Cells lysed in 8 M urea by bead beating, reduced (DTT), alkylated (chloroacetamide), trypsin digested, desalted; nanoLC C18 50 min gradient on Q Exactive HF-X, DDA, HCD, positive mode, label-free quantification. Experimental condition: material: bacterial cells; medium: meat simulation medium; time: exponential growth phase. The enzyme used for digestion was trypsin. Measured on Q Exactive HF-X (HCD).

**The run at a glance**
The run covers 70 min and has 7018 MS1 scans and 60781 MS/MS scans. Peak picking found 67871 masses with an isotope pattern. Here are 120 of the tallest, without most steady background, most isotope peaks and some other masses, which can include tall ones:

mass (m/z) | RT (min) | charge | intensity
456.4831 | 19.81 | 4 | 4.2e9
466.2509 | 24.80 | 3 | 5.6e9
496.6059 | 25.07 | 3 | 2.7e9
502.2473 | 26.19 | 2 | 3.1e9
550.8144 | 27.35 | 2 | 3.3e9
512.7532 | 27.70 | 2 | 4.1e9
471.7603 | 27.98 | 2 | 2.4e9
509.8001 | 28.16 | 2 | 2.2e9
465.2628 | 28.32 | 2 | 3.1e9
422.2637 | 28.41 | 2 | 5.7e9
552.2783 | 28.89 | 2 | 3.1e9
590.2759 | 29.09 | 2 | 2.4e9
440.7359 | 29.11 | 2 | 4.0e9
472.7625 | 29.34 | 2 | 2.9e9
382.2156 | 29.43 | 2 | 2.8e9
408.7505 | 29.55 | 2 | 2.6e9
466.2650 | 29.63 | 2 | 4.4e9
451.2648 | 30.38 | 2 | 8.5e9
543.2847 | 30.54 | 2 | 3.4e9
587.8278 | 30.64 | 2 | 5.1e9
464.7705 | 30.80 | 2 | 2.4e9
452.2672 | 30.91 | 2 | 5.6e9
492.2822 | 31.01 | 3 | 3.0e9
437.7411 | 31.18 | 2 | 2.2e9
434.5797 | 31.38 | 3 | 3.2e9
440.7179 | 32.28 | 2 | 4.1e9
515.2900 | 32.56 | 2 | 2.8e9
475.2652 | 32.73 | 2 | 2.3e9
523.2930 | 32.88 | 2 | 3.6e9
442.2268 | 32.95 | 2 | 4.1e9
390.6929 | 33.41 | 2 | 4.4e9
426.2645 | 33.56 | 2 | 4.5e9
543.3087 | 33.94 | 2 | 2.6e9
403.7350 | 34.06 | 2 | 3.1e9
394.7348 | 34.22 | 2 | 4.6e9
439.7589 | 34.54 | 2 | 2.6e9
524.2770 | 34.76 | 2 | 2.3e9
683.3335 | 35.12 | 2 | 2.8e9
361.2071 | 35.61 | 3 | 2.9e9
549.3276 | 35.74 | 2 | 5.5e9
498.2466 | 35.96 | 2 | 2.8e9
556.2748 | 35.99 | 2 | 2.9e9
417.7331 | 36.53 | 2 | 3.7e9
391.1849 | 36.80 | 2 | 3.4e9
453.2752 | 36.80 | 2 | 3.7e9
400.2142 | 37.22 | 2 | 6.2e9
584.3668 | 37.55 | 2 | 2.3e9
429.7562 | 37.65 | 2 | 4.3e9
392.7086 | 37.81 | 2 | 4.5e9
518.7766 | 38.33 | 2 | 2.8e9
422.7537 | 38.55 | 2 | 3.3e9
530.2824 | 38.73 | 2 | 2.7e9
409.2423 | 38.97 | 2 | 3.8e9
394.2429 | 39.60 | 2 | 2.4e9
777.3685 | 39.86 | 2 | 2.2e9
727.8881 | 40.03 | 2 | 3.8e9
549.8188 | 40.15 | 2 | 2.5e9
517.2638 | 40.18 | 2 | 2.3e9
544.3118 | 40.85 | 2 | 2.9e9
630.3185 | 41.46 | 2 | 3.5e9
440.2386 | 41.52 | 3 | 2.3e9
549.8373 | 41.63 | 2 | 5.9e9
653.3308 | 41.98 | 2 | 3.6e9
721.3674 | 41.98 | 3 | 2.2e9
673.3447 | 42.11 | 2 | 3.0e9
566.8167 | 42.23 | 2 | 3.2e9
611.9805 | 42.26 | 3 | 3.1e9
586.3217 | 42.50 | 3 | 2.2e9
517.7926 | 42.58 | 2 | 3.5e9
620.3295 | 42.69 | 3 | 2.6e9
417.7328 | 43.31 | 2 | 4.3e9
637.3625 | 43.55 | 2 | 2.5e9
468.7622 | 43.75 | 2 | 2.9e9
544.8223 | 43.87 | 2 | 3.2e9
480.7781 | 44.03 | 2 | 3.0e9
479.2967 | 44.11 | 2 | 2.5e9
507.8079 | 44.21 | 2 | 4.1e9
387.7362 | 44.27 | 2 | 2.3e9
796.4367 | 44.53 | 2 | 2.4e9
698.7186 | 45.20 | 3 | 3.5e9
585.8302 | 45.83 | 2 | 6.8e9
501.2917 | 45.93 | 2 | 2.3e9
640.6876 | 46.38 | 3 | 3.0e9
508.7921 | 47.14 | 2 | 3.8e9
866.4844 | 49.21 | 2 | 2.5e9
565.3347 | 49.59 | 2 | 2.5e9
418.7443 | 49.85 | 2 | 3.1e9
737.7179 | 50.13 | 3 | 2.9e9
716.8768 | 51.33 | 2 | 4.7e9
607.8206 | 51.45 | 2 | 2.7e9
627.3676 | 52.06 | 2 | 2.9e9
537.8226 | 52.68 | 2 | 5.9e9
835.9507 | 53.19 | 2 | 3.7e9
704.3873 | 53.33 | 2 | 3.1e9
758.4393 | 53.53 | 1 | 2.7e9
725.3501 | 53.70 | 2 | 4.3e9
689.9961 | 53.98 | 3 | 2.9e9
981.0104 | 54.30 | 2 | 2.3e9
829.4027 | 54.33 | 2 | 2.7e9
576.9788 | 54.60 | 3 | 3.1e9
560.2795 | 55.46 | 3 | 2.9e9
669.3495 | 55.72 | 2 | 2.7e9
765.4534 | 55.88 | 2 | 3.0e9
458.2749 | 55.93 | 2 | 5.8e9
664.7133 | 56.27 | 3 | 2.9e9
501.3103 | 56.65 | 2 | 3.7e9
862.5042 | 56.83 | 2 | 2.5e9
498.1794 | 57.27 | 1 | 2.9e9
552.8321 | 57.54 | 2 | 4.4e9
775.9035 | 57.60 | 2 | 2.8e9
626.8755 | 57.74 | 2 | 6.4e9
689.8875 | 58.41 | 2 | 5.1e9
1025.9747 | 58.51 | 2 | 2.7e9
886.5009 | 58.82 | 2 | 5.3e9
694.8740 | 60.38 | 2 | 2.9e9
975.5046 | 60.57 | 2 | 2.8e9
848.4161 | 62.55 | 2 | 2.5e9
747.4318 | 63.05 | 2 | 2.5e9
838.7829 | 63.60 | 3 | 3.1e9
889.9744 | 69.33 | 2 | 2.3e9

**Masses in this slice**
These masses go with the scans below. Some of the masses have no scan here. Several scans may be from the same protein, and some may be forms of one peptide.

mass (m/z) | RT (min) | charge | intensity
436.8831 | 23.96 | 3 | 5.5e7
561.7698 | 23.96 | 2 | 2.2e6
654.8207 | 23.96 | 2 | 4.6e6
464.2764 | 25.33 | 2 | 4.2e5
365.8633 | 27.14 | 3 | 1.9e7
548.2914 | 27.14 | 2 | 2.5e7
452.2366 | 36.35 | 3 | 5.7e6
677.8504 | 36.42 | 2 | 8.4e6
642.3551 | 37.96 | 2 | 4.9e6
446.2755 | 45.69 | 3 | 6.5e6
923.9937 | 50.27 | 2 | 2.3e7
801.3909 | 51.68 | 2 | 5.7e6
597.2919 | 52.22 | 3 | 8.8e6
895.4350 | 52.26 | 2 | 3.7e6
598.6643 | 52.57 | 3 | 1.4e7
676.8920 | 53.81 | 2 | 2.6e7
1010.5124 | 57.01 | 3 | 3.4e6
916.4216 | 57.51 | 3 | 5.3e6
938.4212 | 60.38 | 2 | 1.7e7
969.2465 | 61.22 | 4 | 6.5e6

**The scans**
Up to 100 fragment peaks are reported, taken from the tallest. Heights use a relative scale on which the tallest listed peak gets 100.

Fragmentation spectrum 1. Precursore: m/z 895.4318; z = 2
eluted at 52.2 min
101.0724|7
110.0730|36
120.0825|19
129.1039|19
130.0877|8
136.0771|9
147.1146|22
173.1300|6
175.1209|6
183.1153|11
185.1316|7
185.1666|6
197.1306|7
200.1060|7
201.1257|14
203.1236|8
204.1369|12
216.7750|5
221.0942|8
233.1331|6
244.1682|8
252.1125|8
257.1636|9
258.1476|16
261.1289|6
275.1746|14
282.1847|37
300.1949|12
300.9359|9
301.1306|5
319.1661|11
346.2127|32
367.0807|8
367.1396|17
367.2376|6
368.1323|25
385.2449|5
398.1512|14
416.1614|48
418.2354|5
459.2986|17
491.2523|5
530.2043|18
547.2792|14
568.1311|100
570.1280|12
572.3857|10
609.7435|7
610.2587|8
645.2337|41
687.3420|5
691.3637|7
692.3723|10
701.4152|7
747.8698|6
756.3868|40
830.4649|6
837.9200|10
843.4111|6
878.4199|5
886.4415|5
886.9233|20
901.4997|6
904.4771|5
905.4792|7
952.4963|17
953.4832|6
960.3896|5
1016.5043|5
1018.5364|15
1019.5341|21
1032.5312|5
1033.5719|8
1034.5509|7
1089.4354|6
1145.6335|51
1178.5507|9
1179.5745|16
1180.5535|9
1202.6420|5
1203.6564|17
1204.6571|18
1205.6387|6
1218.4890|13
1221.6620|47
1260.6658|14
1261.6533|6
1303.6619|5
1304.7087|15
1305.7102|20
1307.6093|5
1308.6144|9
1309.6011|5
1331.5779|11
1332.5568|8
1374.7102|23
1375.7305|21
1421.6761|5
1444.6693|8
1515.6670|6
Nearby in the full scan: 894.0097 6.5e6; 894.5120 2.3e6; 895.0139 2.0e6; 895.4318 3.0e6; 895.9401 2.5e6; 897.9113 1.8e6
Rank 1: DYHNDPFAEELLAQK (confidence 0.99)
Protein: Competence protein ComE (KIJ07_03250, A0ABS7V3B3)
Peak assignments: 1145.63 (y(10)); 416.16 (b(3)); 645.23 (b(5)); 756.39 (y(13)^2); 110.07 (imm H); 346.21 (y(3)); 1374.71 (y(12)); 147.11 (y(1)); 886.92 (precursor-NH3^2); 120.08 (imm F); 129.10 (y(1)-H2O); 530.20 (b(4)); 367.14 (int. HND); 459.30 (y(4)); 258.15 (y(2)-NH3); 1260.67 (y(11)); 398.15 (b(3)-H2O); 275.17 (y(2)); 1218.49 (b(10)); 1331.58 (b(11)); 837.92 (y(14)^2); 572.39 (y(5)); 136.08 (imm Y); 257.16 (y(2)-H2O); 130.09 (y(1)-NH3); 1444.67 (b(12)); 609.74 (b(10)^2); 101.07 (imm Q); 701.42 (y(6)); 901.50 (y(8)); 1515.67 (b(13)); 830.46 (y(7)); 1089.44 (b(9)); 747.87 (y(13)-NH3^2); 687.34 (int. PFAEEL); 886.44 (precursor-H2O^2); 960.39 (b(8))

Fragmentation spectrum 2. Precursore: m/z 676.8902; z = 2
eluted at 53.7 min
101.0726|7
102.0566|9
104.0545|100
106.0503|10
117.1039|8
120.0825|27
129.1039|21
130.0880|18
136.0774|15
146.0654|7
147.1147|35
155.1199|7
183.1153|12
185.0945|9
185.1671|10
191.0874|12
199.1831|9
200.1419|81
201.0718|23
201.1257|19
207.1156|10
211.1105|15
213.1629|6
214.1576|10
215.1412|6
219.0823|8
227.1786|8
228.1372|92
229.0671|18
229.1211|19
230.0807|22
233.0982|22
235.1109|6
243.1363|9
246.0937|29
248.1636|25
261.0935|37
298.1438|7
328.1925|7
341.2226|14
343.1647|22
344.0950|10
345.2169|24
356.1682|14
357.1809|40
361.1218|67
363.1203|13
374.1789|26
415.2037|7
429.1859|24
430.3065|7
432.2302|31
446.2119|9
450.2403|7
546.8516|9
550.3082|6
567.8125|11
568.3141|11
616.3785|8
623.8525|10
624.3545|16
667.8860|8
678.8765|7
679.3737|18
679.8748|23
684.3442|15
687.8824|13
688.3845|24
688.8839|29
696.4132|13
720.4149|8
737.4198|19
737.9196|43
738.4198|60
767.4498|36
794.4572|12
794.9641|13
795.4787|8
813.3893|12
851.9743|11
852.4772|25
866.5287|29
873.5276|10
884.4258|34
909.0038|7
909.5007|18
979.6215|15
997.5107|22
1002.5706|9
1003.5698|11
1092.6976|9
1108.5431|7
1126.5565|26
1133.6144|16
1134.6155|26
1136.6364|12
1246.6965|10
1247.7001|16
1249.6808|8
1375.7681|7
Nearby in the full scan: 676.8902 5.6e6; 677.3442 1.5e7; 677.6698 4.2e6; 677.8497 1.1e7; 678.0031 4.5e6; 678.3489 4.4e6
Rank 1: EMLLVAHELGLK (confidence 0.80) or none of these (confidence 0.20)
Protein: Alpha-glucosidase (KIJ07_08160, A0ABS7V4R3), if the peptide is right
Peak assignments: 104.05 (imm M); 261.09 (b(2)); 767.45 (y(7)); 147.11 (y(1)); 374.18 (b(3)); 233.10 (a(2)); 129.10 (y(1)-H2O); 130.09 (y(1)-NH3); 356.17 (b(3)-H2O); 696.41 (y(6)); 102.06 (a(1)); 546.85 (y(10)^2); 1092.70 (y(10)); 667.89 (precursor-H2O^2); 430.31 (y(4))

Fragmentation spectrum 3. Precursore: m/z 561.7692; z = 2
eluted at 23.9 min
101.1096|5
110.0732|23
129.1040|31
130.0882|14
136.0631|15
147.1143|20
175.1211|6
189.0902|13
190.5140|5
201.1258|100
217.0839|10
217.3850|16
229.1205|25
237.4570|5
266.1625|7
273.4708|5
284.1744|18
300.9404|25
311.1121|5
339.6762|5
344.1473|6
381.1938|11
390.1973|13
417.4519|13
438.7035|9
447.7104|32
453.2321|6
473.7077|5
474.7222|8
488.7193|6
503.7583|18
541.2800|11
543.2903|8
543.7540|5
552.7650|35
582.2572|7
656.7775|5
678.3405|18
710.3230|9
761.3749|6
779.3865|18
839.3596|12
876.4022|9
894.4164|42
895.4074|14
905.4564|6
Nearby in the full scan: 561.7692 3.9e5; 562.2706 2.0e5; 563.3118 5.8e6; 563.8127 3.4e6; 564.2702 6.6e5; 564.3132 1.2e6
Rank 1: DIDTHQEHK (confidence 0.99)
Protein: Chorismate synthase (aroC, A0AB35G0Z4)
Peak assignments: 201.13 (a(2)); 894.42 (y(7)); 552.77 (precursor-H2O^2); 447.71 (y(7)^2); 129.10 (y(1)-H2O); 229.12 (b(2)); 110.07 (imm H); 147.11 (y(1)); 678.34 (y(5)); 284.17 (y(2)); 779.39 (y(6)); 130.09 (y(1)-NH3); 390.20 (y(6)^2); 189.09 (int. DT-CO); 839.36 (b(7)); 381.19 (y(6)-H2O^2); 541.28 (y(4)); 217.08 (int. DT); 710.32 (b(6)); 876.40 (y(7)-H2O); 438.70 (y(7)-H2O^2); 582.26 (b(5)); 266.16 (y(2)-H2O); 344.15 (b(3)); 761.37 (y(6)-H2O); 488.72 (b(8)^2); 101.11 (imm K); 339.68 (y(5)^2)

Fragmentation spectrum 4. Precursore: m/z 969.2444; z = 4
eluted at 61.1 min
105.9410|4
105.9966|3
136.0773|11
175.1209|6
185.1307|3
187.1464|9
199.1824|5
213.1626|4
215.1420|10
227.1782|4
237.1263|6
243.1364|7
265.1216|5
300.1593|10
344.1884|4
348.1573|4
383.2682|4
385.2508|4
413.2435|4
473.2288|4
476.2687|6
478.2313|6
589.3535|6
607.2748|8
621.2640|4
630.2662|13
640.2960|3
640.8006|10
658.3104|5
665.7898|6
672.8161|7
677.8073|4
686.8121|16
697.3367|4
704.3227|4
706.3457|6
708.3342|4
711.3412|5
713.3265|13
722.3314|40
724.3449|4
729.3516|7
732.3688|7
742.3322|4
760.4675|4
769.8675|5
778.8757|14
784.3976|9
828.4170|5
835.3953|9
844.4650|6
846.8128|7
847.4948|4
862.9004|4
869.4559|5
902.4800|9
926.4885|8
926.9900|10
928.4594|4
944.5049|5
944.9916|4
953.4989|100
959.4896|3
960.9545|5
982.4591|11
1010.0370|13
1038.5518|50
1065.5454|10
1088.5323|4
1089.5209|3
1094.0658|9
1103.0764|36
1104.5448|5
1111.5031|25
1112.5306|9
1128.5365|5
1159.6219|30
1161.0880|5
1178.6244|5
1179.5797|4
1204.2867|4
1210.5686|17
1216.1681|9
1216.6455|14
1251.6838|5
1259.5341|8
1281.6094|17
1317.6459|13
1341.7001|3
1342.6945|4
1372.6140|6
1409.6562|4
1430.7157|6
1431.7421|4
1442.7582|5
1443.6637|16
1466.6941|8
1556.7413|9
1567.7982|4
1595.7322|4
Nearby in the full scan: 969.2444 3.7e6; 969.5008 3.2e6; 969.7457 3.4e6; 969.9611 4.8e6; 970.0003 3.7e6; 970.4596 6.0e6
Rank 1: YTTAGESHGPEEIAIIEGIPAGLHITQEDINEELAR (confidence 0.90)
Protein: Chorismate synthase (aroC, A0AB35G0Z4)
Peak assignments: 953.50 (y(17)^2); 1038.55 (y(19)^2); 722.33 (b(14)^2); 1103.08 (y(20)^2); 1159.62 (y(21)^2); 1443.66 (b(14)); 686.81 (b(13)^2); 778.88 (b(15)^2); 630.27 (b(12)^2); 713.33 (b(14)-H2O^2); 1010.04 (y(18)^2); 1317.65 (y(11)); 136.08 (imm Y); 300.16 (y(5)-H2O^2); 1094.07 (y(20)-H2O^2); 1216.17 (y(22)^2); 1556.74 (b(15)); 784.40 (y(13)^2); 1259.53 (b(12)); 243.14 (int. EI); 175.12 (y(1)); 589.35 (int. PAGLHI); 237.13 (a(2)); 1430.72 (y(12)); 1372.61 (b(13)); 476.27 (int. PAGLH); 844.47 (y(7)); 265.12 (b(2)); 1251.68 (y(23)^2); 199.18 (int. II-CO); 869.46 (y(15)^2); 944.50 (y(17)-H2O^2); 769.87 (b(15)-H2O^2); 1088.53 (y(9)); 413.24 (int. IIEG); 621.26 (b(12)-H2O^2); 677.81 (b(13)-H2O^2); 944.99 (y(17)-NH3^2); 227.18 (int. II); 928.46 (b(18)^2); 348.16 (b(3)-H2O); 1567.80 (y(13)); 959.49 (y(8)); 185.13 (int. IA)
Another precursor seems to contribute: TLEEGQAVEFEVETSDR/2 at m/z 969.95, with 215.14 (b(2)); 344.19 (b(3)); 473.23 (b(4)); 478.23 (y(4)); 607.27 (y(5)); 658.31 (b(6)); 706.35 (y(6)); 729.35 (b(7)); 828.42 (b(8)); 835.40 (y(7)); 982.46 (y(8)); 1111.50 (y(9)); 1210.57 (y(10)); 1281.61 (y(11)); 1466.69 (y(13)); 1595.73 (y(14))

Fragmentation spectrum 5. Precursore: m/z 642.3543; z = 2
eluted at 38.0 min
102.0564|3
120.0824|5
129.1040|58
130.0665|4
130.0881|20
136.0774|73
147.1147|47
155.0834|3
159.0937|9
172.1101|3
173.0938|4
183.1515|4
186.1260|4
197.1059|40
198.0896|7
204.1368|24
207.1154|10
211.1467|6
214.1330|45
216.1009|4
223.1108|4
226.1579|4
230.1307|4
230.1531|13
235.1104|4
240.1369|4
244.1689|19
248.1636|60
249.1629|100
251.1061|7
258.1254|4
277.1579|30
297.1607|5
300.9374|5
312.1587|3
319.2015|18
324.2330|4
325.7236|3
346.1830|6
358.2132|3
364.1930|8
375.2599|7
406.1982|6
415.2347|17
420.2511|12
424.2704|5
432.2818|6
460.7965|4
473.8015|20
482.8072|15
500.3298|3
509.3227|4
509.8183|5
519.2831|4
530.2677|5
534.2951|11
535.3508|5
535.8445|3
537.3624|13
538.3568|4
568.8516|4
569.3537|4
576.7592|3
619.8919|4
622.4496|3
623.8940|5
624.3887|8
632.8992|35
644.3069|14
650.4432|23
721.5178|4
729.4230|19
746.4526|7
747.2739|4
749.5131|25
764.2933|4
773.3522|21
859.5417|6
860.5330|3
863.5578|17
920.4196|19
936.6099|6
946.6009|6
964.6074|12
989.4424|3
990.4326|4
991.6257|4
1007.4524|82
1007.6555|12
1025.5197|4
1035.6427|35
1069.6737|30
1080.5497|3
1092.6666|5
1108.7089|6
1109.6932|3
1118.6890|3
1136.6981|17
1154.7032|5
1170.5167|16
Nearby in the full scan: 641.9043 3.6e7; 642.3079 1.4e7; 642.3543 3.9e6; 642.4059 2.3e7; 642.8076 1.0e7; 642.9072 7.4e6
Rank 1: [Gln->pyro-Glu]-QVSEKPIISDGK (confidence 0.90)
Protein: DnaD domain protein (KII88_07500, A0AB35G1B0)
Peak assignments: 129.10 (y(1)-H2O); 147.11 (y(1)); 204.14 (y(2)); 130.09 (y(1)-NH3); 729.42 (y(7)); 406.20 (y(4)); 186.13 (y(2)-H2O); 519.28 (y(5)); 102.06 (imm E)
Another precursor seems to contribute: GRPIIIVNTATK/2 at m/z 641.90, with 214.13 (b(2)); 248.16 (y(2)); 319.20 (y(3)); 420.25 (y(4)); 424.27 (b(4)); 534.30 (y(5)); 650.44 (b(6)); 746.45 (y(7)); 749.51 (b(7)); 863.56 (b(8)); 964.61 (b(9)); 1035.64 (b(10)); 1069.67 (y(10)); 1136.70 (b(11))

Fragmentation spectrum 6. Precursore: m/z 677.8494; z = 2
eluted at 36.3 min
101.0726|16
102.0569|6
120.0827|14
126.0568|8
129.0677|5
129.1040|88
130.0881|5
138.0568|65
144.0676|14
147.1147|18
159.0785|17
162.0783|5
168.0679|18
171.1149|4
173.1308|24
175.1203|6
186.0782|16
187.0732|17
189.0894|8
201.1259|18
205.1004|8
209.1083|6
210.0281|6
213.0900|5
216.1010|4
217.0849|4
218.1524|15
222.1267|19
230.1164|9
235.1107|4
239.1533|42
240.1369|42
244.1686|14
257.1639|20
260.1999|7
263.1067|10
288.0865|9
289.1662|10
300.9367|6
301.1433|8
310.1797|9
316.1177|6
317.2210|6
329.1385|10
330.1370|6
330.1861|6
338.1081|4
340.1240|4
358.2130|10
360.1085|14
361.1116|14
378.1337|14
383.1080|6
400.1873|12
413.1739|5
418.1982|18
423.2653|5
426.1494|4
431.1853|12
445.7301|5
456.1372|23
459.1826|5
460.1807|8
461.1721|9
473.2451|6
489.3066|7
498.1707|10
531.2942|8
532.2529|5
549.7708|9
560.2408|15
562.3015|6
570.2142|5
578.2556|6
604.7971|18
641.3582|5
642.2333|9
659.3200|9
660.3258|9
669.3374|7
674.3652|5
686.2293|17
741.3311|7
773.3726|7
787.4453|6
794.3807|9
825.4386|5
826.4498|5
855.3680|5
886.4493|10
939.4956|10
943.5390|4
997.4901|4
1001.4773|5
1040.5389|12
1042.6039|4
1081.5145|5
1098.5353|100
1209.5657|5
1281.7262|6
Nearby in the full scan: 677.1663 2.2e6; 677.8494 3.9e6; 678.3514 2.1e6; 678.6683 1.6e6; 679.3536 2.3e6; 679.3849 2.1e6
Rank 1: KQPDLNWDNPK (confidence 0.99)
Protein: a variant or close relative of Alpha-glucosidase (KIJ07_08160, A0ABS7V4R3)
Peak assignments: 1098.54 (y(9)); 129.10 (y(1)-H2O); 240.14 (b(2)-NH3); 239.15 (b(2)-H2O); 257.16 (b(2)); 147.11 (y(1)); 604.80 (b(10)^2); 101.07 (imm Q); 244.17 (y(2)); 358.21 (y(3)); 886.45 (y(7)); 659.32 (y(5)); 549.77 (y(9)^2); 669.34 (precursor-NH3^2); 773.37 (y(6)); 741.33 (int. PDLNWD); 473.25 (y(4)); 1209.57 (y(10)-NH3); 1081.51 (y(9)-NH3); 130.09 (y(1)-NH3); 1001.48 (y(8)); 997.49 (b(8))
Another precursor seems to contribute: DAETNTDSVIYK/2 at m/z 678.33, with 187.07 (b(2)); 310.18 (y(2)); 316.12 (b(3)); 423.27 (y(3)); 939.50 (y(8)); 1040.54 (y(9))

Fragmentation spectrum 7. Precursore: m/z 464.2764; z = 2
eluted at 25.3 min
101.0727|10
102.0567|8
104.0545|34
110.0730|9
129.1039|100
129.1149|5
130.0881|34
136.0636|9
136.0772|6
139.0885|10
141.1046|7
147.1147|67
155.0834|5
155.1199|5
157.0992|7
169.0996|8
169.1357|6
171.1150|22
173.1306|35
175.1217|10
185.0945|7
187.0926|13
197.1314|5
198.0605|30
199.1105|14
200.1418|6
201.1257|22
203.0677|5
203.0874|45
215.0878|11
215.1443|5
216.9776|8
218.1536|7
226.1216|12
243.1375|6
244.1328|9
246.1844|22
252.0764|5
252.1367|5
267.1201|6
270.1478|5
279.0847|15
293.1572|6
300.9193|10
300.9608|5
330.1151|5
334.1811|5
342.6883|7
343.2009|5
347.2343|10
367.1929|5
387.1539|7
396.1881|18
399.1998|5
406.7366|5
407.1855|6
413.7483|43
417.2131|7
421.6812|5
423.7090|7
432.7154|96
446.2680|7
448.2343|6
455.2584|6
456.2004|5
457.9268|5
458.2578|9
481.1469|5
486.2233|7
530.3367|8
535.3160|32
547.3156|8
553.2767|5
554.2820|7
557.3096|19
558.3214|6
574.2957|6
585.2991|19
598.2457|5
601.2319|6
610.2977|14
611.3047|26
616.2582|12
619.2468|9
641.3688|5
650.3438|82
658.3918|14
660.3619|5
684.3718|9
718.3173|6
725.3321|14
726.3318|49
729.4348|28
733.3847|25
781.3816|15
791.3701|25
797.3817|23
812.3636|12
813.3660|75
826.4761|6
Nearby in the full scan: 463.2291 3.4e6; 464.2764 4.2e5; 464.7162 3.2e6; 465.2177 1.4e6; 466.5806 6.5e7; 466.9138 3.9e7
Rank 1: TPAQAQIAK (confidence 0.90)
Protein: DnaD domain protein (KII88_07500, A0AB35G1B0)
Peak assignments: 129.10 (y(1)-H2O); 147.11 (y(1)); 413.75 (y(8)^2); 130.09 (y(1)-NH3); 729.43 (y(7)); 201.13 (y(2)-NH3); 171.12 (a(2)); 199.11 (b(2)); 658.39 (y(6)); 101.07 (imm Q); 530.34 (y(5)); 218.15 (y(2)); 200.14 (y(2)-H2O); 252.14 (b(3)-H2O); 641.37 (y(6)-NH3); 270.15 (b(3))
Another precursor seems to contribute: MM[Oxidation]DSTTVK/2 at m/z 464.71, with 246.18 (y(2)); 279.08 (b(2)); 347.23 (y(3)); 481.15 (b(4)); 535.32 (y(5)); 650.34 (y(6)); 797.38 (y(7))

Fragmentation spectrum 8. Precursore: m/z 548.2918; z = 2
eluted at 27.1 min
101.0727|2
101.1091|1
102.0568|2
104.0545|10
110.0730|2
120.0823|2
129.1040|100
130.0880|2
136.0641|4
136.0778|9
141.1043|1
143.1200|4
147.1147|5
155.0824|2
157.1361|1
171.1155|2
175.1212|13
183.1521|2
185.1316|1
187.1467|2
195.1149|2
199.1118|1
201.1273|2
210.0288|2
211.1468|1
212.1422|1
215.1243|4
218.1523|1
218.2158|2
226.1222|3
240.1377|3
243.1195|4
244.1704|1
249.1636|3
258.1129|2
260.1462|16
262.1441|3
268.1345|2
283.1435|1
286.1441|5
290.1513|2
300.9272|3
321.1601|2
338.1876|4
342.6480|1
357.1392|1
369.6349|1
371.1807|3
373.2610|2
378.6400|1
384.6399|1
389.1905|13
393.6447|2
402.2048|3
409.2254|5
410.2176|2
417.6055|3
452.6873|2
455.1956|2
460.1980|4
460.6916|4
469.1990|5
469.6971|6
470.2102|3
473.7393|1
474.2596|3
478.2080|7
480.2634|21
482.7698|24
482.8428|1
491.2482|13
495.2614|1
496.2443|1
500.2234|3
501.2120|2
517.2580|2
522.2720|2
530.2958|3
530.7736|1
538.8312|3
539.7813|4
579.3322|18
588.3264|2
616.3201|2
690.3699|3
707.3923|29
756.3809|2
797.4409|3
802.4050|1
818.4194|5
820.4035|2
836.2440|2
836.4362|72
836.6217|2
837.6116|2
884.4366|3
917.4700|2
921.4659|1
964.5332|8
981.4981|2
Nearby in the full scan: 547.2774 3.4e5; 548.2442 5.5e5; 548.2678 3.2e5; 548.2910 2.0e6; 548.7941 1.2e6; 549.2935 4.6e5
Rank 1: MKEQVAAYR (confidence 0.99)
Protein: Chorismate synthase (aroC, A0AB35G0Z4)
Peak assignments: 836.44 (y(7)); 707.39 (y(6)); 482.77 (y(8)^2); 480.26 (y(4)); 579.33 (y(5)); 260.15 (b(2)); 389.19 (b(3)); 175.12 (y(1)); 104.05 (imm M); 136.08 (imm Y); 964.53 (y(8)); 818.42 (y(7)-H2O); 409.23 (y(3)); 539.78 (precursor-NH3^2); 143.12 (int. VA-CO); 338.19 (y(2)); 243.12 (b(2)-NH3); 690.37 (y(6)-NH3); 474.26 (y(8)-NH3^2); 500.22 (b(4)-NH3); 371.18 (b(3)-H2O); 258.11 (int. EQ); 616.32 (b(5)); 171.12 (int. VA); 101.07 (imm Q); 102.06 (imm E); 588.33 (a(5)); 321.16 (y(2)-NH3); 101.11 (imm K); 921.47 (b(8))

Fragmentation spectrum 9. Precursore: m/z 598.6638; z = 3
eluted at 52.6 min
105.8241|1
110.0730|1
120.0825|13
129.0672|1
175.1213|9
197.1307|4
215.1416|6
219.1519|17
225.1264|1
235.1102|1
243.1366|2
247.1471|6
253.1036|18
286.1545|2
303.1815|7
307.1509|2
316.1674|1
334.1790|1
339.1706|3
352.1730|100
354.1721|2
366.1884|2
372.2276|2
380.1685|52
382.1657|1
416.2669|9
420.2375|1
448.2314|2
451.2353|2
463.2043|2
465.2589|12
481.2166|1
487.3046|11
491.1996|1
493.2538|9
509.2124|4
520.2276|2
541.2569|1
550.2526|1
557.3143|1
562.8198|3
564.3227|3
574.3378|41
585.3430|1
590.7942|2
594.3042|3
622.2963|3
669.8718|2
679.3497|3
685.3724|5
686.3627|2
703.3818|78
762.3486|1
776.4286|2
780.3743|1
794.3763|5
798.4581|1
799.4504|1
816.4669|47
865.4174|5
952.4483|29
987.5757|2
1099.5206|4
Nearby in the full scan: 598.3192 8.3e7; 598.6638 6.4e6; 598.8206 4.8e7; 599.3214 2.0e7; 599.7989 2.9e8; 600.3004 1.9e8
Rank 1: EINVDVHGFVVNVGPAK (confidence 0.90)
Protein: Chorismate synthase (aroC, A0AB35G0Z4)
Peak assignments: 120.08 (imm F); 215.14 (a(2)); 562.82 (y(11)^2); 339.17 (b(3)-H2O); 243.14 (b(2)); 987.58 (y(10)); 669.87 (y(13)^2); 372.23 (y(4)); 776.43 (y(15)^2); 110.07 (imm H); 225.13 (b(2)-H2O); 585.34 (y(6))

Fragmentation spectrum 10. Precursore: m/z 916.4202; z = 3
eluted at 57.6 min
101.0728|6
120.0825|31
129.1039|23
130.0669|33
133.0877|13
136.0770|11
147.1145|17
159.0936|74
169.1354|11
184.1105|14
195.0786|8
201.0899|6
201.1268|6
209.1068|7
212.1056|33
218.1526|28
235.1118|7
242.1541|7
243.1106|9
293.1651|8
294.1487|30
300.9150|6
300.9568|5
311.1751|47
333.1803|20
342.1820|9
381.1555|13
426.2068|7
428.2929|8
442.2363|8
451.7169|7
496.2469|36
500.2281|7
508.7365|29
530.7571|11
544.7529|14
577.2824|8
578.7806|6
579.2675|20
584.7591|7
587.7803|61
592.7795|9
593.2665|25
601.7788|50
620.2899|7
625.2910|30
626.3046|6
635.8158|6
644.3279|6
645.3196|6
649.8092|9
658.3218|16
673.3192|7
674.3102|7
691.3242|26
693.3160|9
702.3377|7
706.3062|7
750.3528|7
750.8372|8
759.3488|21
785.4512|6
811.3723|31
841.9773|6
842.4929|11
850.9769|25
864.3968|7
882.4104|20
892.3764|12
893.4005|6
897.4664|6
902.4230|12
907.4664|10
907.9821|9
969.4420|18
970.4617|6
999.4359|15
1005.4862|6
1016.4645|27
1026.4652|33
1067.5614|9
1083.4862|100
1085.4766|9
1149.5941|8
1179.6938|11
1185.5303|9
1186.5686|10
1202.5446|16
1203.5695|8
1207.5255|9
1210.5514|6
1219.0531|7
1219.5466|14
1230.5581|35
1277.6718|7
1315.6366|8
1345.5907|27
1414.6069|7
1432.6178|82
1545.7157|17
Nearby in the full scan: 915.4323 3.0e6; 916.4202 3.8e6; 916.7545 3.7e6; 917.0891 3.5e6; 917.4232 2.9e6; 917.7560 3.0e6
Rank 1: DPVNGHAPNNWLSDFGGSAWEYDAK (confidence 0.99)
Protein: Alpha-glucosidase (KIJ07_08160, A0ABS7V4R3) (or a close relative)
Peak assignments: 1083.49 (y(10)); 1432.62 (y(13)); 159.09 (imm W); 601.78 (b(11)^2); 311.18 (int. PVN); 496.25 (y(4)); 1230.56 (y(11)); 212.11 (int. PN); 1026.47 (y(9)); 811.37 (y(6)); 120.08 (imm F); 625.29 (y(5)); 294.15 (b(3)-H2O); 508.74 (b(10)^2); 218.15 (y(2)); 1016.46 (b(10)); 1345.59 (y(12)); 691.32 (b(7)); 593.27 (b(11)-NH3^2); 129.10 (y(1)-H2O); 759.35 (b(14)^2); 333.18 (y(3)); 882.41 (y(7)); 969.44 (y(8)); 147.11 (y(1)); 1545.72 (y(14)); 1202.54 (b(11)); 658.32 (b(12)^2); 999.44 (b(10)-NH3); 184.11 (int. PN-CO); 902.42 (b(9)); 136.08 (imm Y); 649.81 (b(12)-NH3^2); 1185.53 (b(11)-NH3); 750.84 (b(14)-NH3^2); 1315.64 (b(12)); 195.08 (b(2)-H2O); 1414.61 (y(13)-H2O); 750.35 (b(14)-H2O^2); 209.11 (int. HA); 673.32 (b(7)-H2O); 426.21 (b(4)); 451.72 (b(9)^2); 864.40 (y(7)-H2O); 500.23 (b(10)-NH3^2); 620.29 (b(6)); 201.13 (y(2)-NH3)

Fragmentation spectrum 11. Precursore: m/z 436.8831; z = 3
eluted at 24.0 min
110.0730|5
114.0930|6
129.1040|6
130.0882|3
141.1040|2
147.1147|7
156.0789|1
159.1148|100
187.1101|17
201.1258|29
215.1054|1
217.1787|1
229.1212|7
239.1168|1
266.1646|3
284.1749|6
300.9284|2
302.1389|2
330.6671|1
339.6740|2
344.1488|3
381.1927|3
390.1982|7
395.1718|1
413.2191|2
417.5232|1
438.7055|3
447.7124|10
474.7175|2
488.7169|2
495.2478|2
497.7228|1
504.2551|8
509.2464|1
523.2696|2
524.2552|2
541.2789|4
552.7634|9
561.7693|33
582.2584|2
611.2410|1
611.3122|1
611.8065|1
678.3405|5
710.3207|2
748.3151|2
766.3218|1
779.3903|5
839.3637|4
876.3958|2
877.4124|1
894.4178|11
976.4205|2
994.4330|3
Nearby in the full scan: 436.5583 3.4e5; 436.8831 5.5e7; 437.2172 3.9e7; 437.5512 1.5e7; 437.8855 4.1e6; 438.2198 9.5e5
Against scan 3, this peptide measures about 186.10 Da heavier. The two peak together, so the shorter may have broken off the longer in the ion source. Recurring here: that scan's y(2), y(4), y(5), y(5)^2, y(6), y(6)^2, y(7) and y(7)^2.
Rank 1: SVDIDTHQEHK (confidence 0.99)
Protein: Chorismate synthase (aroC, A0AB35G0Z4)
Peak assignments: 159.11 (a(2)); 561.77 (y(9)^2); 201.13 (int. DI-CO); 187.11 (b(2)); 894.42 (y(7)); 447.71 (y(7)^2); 552.76 (y(9)-H2O^2); 504.26 (y(8)^2); 229.12 (int. DI); 390.20 (y(6)^2); 147.11 (y(1)); 284.17 (y(2)); 129.10 (y(1)-H2O); 678.34 (y(5)); 110.07 (imm H); 779.39 (y(6)); 541.28 (y(4)); 130.09 (y(1)-NH3); 344.15 (int. DID); 438.71 (y(7)-H2O^2); 381.19 (y(6)-H2O^2); 266.16 (y(2)-H2O); 524.26 (y(4)-NH3); 339.67 (y(5)^2); 495.25 (y(8)-H2O^2); 302.14 (b(3)); 413.22 (y(3)); 523.27 (y(4)-H2O); 395.17 (int. HQE); 330.67 (y(5)-H2O^2); 215.11 (int. VD); 239.12 (int. TH)

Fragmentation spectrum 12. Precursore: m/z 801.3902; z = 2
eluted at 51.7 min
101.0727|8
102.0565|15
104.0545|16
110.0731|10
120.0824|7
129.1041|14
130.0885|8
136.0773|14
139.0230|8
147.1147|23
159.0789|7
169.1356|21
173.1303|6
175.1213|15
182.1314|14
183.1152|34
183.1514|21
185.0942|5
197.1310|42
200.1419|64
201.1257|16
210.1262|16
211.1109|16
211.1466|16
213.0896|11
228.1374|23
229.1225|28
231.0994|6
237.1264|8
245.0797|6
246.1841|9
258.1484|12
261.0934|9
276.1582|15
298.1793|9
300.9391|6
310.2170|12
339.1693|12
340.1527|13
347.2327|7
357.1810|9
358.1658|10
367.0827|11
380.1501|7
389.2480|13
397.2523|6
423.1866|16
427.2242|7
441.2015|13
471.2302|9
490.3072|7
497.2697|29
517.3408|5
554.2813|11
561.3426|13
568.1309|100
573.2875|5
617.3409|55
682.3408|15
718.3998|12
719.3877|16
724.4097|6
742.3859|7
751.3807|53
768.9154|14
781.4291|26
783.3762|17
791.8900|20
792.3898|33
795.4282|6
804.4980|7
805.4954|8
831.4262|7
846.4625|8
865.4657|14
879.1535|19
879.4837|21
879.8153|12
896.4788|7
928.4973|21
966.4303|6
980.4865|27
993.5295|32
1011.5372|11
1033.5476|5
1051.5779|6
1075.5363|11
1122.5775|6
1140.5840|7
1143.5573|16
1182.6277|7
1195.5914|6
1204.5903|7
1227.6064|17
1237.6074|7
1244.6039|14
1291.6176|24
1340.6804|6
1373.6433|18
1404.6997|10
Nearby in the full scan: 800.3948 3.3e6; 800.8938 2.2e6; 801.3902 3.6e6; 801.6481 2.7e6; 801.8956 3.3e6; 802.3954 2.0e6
Rank 1: QVETYDFTPMIEK as its M+1 isotope (confidence 0.99)
Protein: DnaD domain protein (KII88_07500, A0AB35G1B0)
Peak assignments: 200.14 (a(2)); 617.34 (y(5)); 792.39 (precursor-NH3^2); 980.49 (y(8)); 147.11 (y(1)); 228.14 (b(2)); 791.89 (precursor-H2O^2); 1373.64 (y(11)); 104.05 (imm M); 1143.56 (y(9)); 211.11 (b(2)-NH3); 210.13 (b(2)-H2O); 102.06 (imm E); 276.16 (y(2)); 865.47 (y(7)); 136.08 (imm Y); 129.10 (y(1)-H2O); 1244.60 (y(10)); 389.25 (y(3)); 441.20 (b(4)-NH3); 340.15 (b(3)-NH3); 718.40 (y(6)); 339.17 (b(3)-H2O); 258.15 (y(2)-H2O); 471.23 (int. PMIE); 357.18 (b(3)); 130.09 (y(1)-NH3); 101.07 (a(1)); 120.08 (imm F); 380.15 (int. TYD); 966.43 (b(8)-H2O)

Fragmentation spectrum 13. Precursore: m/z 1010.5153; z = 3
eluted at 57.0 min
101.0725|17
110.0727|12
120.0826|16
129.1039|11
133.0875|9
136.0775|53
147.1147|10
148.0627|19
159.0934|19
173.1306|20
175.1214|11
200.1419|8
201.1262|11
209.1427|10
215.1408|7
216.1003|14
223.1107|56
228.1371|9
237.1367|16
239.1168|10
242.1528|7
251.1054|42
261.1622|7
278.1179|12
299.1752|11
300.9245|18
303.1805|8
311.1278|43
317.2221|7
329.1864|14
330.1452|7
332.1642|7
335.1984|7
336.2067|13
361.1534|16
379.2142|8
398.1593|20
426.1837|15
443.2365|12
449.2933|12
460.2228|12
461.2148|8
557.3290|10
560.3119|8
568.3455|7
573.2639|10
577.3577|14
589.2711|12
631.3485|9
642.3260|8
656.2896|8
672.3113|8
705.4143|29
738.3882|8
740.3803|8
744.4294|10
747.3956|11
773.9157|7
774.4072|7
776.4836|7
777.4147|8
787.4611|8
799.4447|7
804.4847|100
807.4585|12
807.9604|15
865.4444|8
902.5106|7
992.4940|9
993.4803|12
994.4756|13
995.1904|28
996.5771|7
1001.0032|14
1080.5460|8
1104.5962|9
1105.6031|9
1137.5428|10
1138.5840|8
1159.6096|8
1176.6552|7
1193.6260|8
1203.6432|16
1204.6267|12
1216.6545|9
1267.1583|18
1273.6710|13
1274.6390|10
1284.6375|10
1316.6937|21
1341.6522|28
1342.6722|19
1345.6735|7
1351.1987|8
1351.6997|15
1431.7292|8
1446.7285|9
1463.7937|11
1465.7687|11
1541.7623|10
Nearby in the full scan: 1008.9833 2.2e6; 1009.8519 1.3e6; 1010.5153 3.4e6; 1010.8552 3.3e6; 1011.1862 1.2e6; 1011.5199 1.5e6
Rank 1: HVVLQQVPFSEQTASQIDLHQFVSYE (confidence 0.99)
Protein: Competence protein ComE (KIJ07_03250, A0ABS7V3B3)
Peak assignments: 804.48 (b(7)); 136.08 (imm Y); 311.13 (y(2)); 705.41 (b(6)); 1316.69 (b(23)^2); 398.16 (y(3)); 148.06 (y(1)); 1267.16 (b(22)^2); 101.07 (imm Q); 120.08 (imm F); 237.14 (b(2)); 1351.70 (b(24)-NH3^2); 329.19 (int. SQI); 577.36 (b(5)); 336.21 (b(3)); 110.07 (imm H); 449.29 (b(4)); 589.27 (int. PFSEQ); 747.40 (b(13)^2); 209.14 (a(2)); 1137.54 (y(9)); 1446.73 (y(25)^2); 1193.63 (b(21)^2); 738.39 (b(13)-H2O^2); 787.46 (b(7)-NH3); 379.21 (int. LHQ); 1351.20 (b(24)-H2O^2); 776.48 (a(7)); 773.92 (b(14)-H2O^2); 332.16 (int. PFS); 774.41 (b(14)-NH3^2)

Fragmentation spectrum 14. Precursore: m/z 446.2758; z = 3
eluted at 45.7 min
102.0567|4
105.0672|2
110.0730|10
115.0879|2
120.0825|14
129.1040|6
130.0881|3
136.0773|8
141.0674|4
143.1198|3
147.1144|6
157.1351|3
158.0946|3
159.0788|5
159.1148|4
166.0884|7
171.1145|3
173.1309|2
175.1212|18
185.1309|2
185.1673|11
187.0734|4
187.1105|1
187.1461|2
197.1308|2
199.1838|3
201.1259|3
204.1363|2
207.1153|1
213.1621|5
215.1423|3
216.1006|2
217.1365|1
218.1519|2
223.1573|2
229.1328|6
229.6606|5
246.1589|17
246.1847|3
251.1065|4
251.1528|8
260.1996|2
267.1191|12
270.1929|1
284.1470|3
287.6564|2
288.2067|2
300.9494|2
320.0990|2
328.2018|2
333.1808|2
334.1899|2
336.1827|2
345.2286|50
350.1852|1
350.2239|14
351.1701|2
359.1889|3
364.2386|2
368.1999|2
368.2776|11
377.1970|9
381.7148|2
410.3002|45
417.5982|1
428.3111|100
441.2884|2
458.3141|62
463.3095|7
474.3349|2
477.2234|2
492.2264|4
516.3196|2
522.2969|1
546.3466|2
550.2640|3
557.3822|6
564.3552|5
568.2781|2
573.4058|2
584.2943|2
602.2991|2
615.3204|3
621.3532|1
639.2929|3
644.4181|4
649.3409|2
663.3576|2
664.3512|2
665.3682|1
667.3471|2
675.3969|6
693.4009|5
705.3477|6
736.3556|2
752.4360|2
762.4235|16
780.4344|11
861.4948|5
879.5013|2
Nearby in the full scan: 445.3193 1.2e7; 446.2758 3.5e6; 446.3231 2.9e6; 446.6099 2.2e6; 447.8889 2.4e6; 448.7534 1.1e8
Rank 1: VLHLTESVIVAR (confidence 0.99)
Protein: DnaD domain protein (KII88_07500, A0AB35G1B0)
Peak assignments: 458.31 (y(4)); 345.23 (y(3)); 175.12 (y(1)); 246.16 (y(2)); 762.42 (b(7)-H2O); 350.22 (b(3)); 780.43 (b(7)); 185.17 (a(2)); 110.07 (imm H); 251.15 (int. LH); 463.31 (b(4)); 229.13 (y(2)-NH3); 557.38 (y(5)); 675.40 (b(6)-H2O); 213.16 (b(2)); 861.49 (b(8)-H2O); 229.66 (y(4)^2); 693.40 (b(6)); 564.36 (b(5)); 159.11 (int. SV-CO); 644.42 (y(6)); 102.06 (imm E); 215.14 (int. LT); 143.12 (int. VA-CO); 158.09 (y(1)-NH3); 171.11 (int. VA); 187.15 (int. LT-CO); 546.35 (b(5)-H2O); 197.13 (int. LT-H2O); 381.71 (b(7)-H2O^2); 879.50 (b(8)); 328.20 (y(3)-NH3); 223.16 (int. LH-CO); 441.29 (y(4)-NH3); 364.24 (int. LHL); 752.44 (a(7)); 187.11 (int. SV)

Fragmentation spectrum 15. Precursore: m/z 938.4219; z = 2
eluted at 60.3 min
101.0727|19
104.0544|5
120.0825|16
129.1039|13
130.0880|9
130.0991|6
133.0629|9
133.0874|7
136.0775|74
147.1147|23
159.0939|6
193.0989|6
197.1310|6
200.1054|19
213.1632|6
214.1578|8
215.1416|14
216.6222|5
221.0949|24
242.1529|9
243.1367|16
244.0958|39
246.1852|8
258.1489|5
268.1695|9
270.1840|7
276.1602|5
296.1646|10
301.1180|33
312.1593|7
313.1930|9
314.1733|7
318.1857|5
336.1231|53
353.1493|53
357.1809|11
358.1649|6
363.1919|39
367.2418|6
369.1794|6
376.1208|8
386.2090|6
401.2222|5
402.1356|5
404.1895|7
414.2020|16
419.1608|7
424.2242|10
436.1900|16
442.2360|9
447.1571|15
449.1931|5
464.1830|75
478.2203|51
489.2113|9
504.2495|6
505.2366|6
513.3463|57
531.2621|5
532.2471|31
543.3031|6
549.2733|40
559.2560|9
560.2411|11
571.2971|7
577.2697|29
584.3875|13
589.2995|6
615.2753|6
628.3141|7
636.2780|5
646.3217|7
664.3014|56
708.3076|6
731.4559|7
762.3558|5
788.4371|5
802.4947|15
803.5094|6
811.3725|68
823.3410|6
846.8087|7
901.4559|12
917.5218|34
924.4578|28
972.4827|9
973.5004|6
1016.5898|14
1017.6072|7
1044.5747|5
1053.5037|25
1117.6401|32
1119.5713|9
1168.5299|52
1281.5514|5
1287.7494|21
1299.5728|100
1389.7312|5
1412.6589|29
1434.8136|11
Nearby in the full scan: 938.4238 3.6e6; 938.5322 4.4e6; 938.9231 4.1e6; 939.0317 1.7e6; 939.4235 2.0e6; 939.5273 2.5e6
Rank 1: YGDQIMDEIFWDSEK (confidence 0.99)
Protein: Chorismate synthase (aroC, A0AB35G0Z4)
Peak assignments: 1299.57 (y(10)); 464.18 (b(4)); 136.08 (imm Y); 811.37 (y(6)); 664.30 (y(5)); 336.12 (b(3)); 1168.53 (y(9)); 478.22 (y(4)); 549.27 (a(5)); 363.19 (y(3)); 244.10 (int. DQ); 301.12 (int. GDQ); 1412.66 (y(11)); 577.27 (b(5)); 924.46 (y(7)); 1053.50 (y(8)); 221.09 (b(2)); 147.11 (y(1)); 101.07 (imm Q); 414.20 (int. GDQI); 243.14 (int. EI); 120.08 (imm F); 436.19 (a(4)); 447.16 (b(4)-NH3); 215.14 (int. EI-CO); 129.10 (y(1)-H2O); 560.24 (b(5)-NH3); 357.18 (int. DQI); 242.15 (int. QI); 130.09 (y(1)-NH3); 489.21 (int. IMDE); 559.26 (b(5)-H2O); 376.12 (int. MDE); 214.16 (int. QI-CO); 708.31 (b(6)); 505.24 (int. DEIF); 358.16 (int. DEI); 193.10 (a(2)); 159.09 (imm W); 823.34 (b(7)); 1281.55 (y(10)-H2O); 276.16 (y(2)); 762.36 (y(12)-NH3^2); 258.15 (y(2)-H2O); 104.05 (imm M)

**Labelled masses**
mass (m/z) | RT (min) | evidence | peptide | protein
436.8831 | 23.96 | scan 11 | SVDIDTHQEHK | aroC
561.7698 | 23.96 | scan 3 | DIDTHQEHK | aroC
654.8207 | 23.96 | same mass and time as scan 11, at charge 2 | SVDIDTHQEHK | aroC
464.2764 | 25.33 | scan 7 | TPAQAQIAK | DnaD domain protein (A0AB35G1B0)
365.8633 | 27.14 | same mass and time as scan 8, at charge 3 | MKEQVAAYR | aroC
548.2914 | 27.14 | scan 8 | MKEQVAAYR | aroC
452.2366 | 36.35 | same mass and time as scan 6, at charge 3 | KQPDLNWDNPK | a variant or close relative of Alpha-glucosidase (A0ABS7V4R3)
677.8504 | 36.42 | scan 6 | KQPDLNWDNPK | a variant or close relative of Alpha-glucosidase (A0ABS7V4R3)
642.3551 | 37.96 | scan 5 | [Gln->pyro-Glu]-QVSEKPIISDGK | DnaD domain protein (A0AB35G1B0)
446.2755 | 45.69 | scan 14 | VLHLTESVIVAR | DnaD domain protein (A0AB35G1B0)
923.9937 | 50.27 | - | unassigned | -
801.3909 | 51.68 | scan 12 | QVETYDFTPMIEK as its M+1 isotope | DnaD domain protein (A0AB35G1B0)
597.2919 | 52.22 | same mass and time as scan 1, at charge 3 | DYHNDPFAEELLAQK | Competence protein ComE (A0ABS7V3B3)
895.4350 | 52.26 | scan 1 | DYHNDPFAEELLAQK | Competence protein ComE (A0ABS7V3B3)
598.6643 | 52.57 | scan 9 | EINVDVHGFVVNVGPAK | aroC
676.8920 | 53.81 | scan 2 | EMLLVAHELGLK (uncertain) | Alpha-glucosidase (A0ABS7V4R3), if the peptide is right
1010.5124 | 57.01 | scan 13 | HVVLQQVPFSEQTASQIDLHQFVSYE | Competence protein ComE (A0ABS7V3B3)
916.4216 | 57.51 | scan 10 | DPVNGHAPNNWLSDFGGSAWEYDAK | Alpha-glucosidase (A0ABS7V4R3) (or a close relative)
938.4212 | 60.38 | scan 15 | YGDQIMDEIFWDSEK | aroC
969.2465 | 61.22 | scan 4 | YTTAGESHGPEEIAIIEGIPAGLHITQEDINEELAR | aroC

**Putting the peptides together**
- Scans 1 and 13: 2 peptides of Competence protein ComE (KIJ07_03250, A0ABS7V3B3). These scans cover residues 120-160 of its 160 residues.
- Scans 3, 4, 8, 9, 11 and 15: 6 peptides of Chorismate synthase (aroC, A0AB35G0Z4). These scans cover residues 3-38, 153-169, 272-286, 326-336 and 378-386 of its 392 residues.
- Scans 5, 7, 12 and 14: 4 peptides of DnaD domain protein (KII88_07500, A0AB35G1B0). These scans cover residues 60-71, 89-101, 107-118 and 190-198 of its 212 residues.
- Scans 6 and 10: 2 peptides of Alpha-glucosidase (KIJ07_08160, A0ABS7V4R3) or of its close relatives. Scan 2 may belong here too.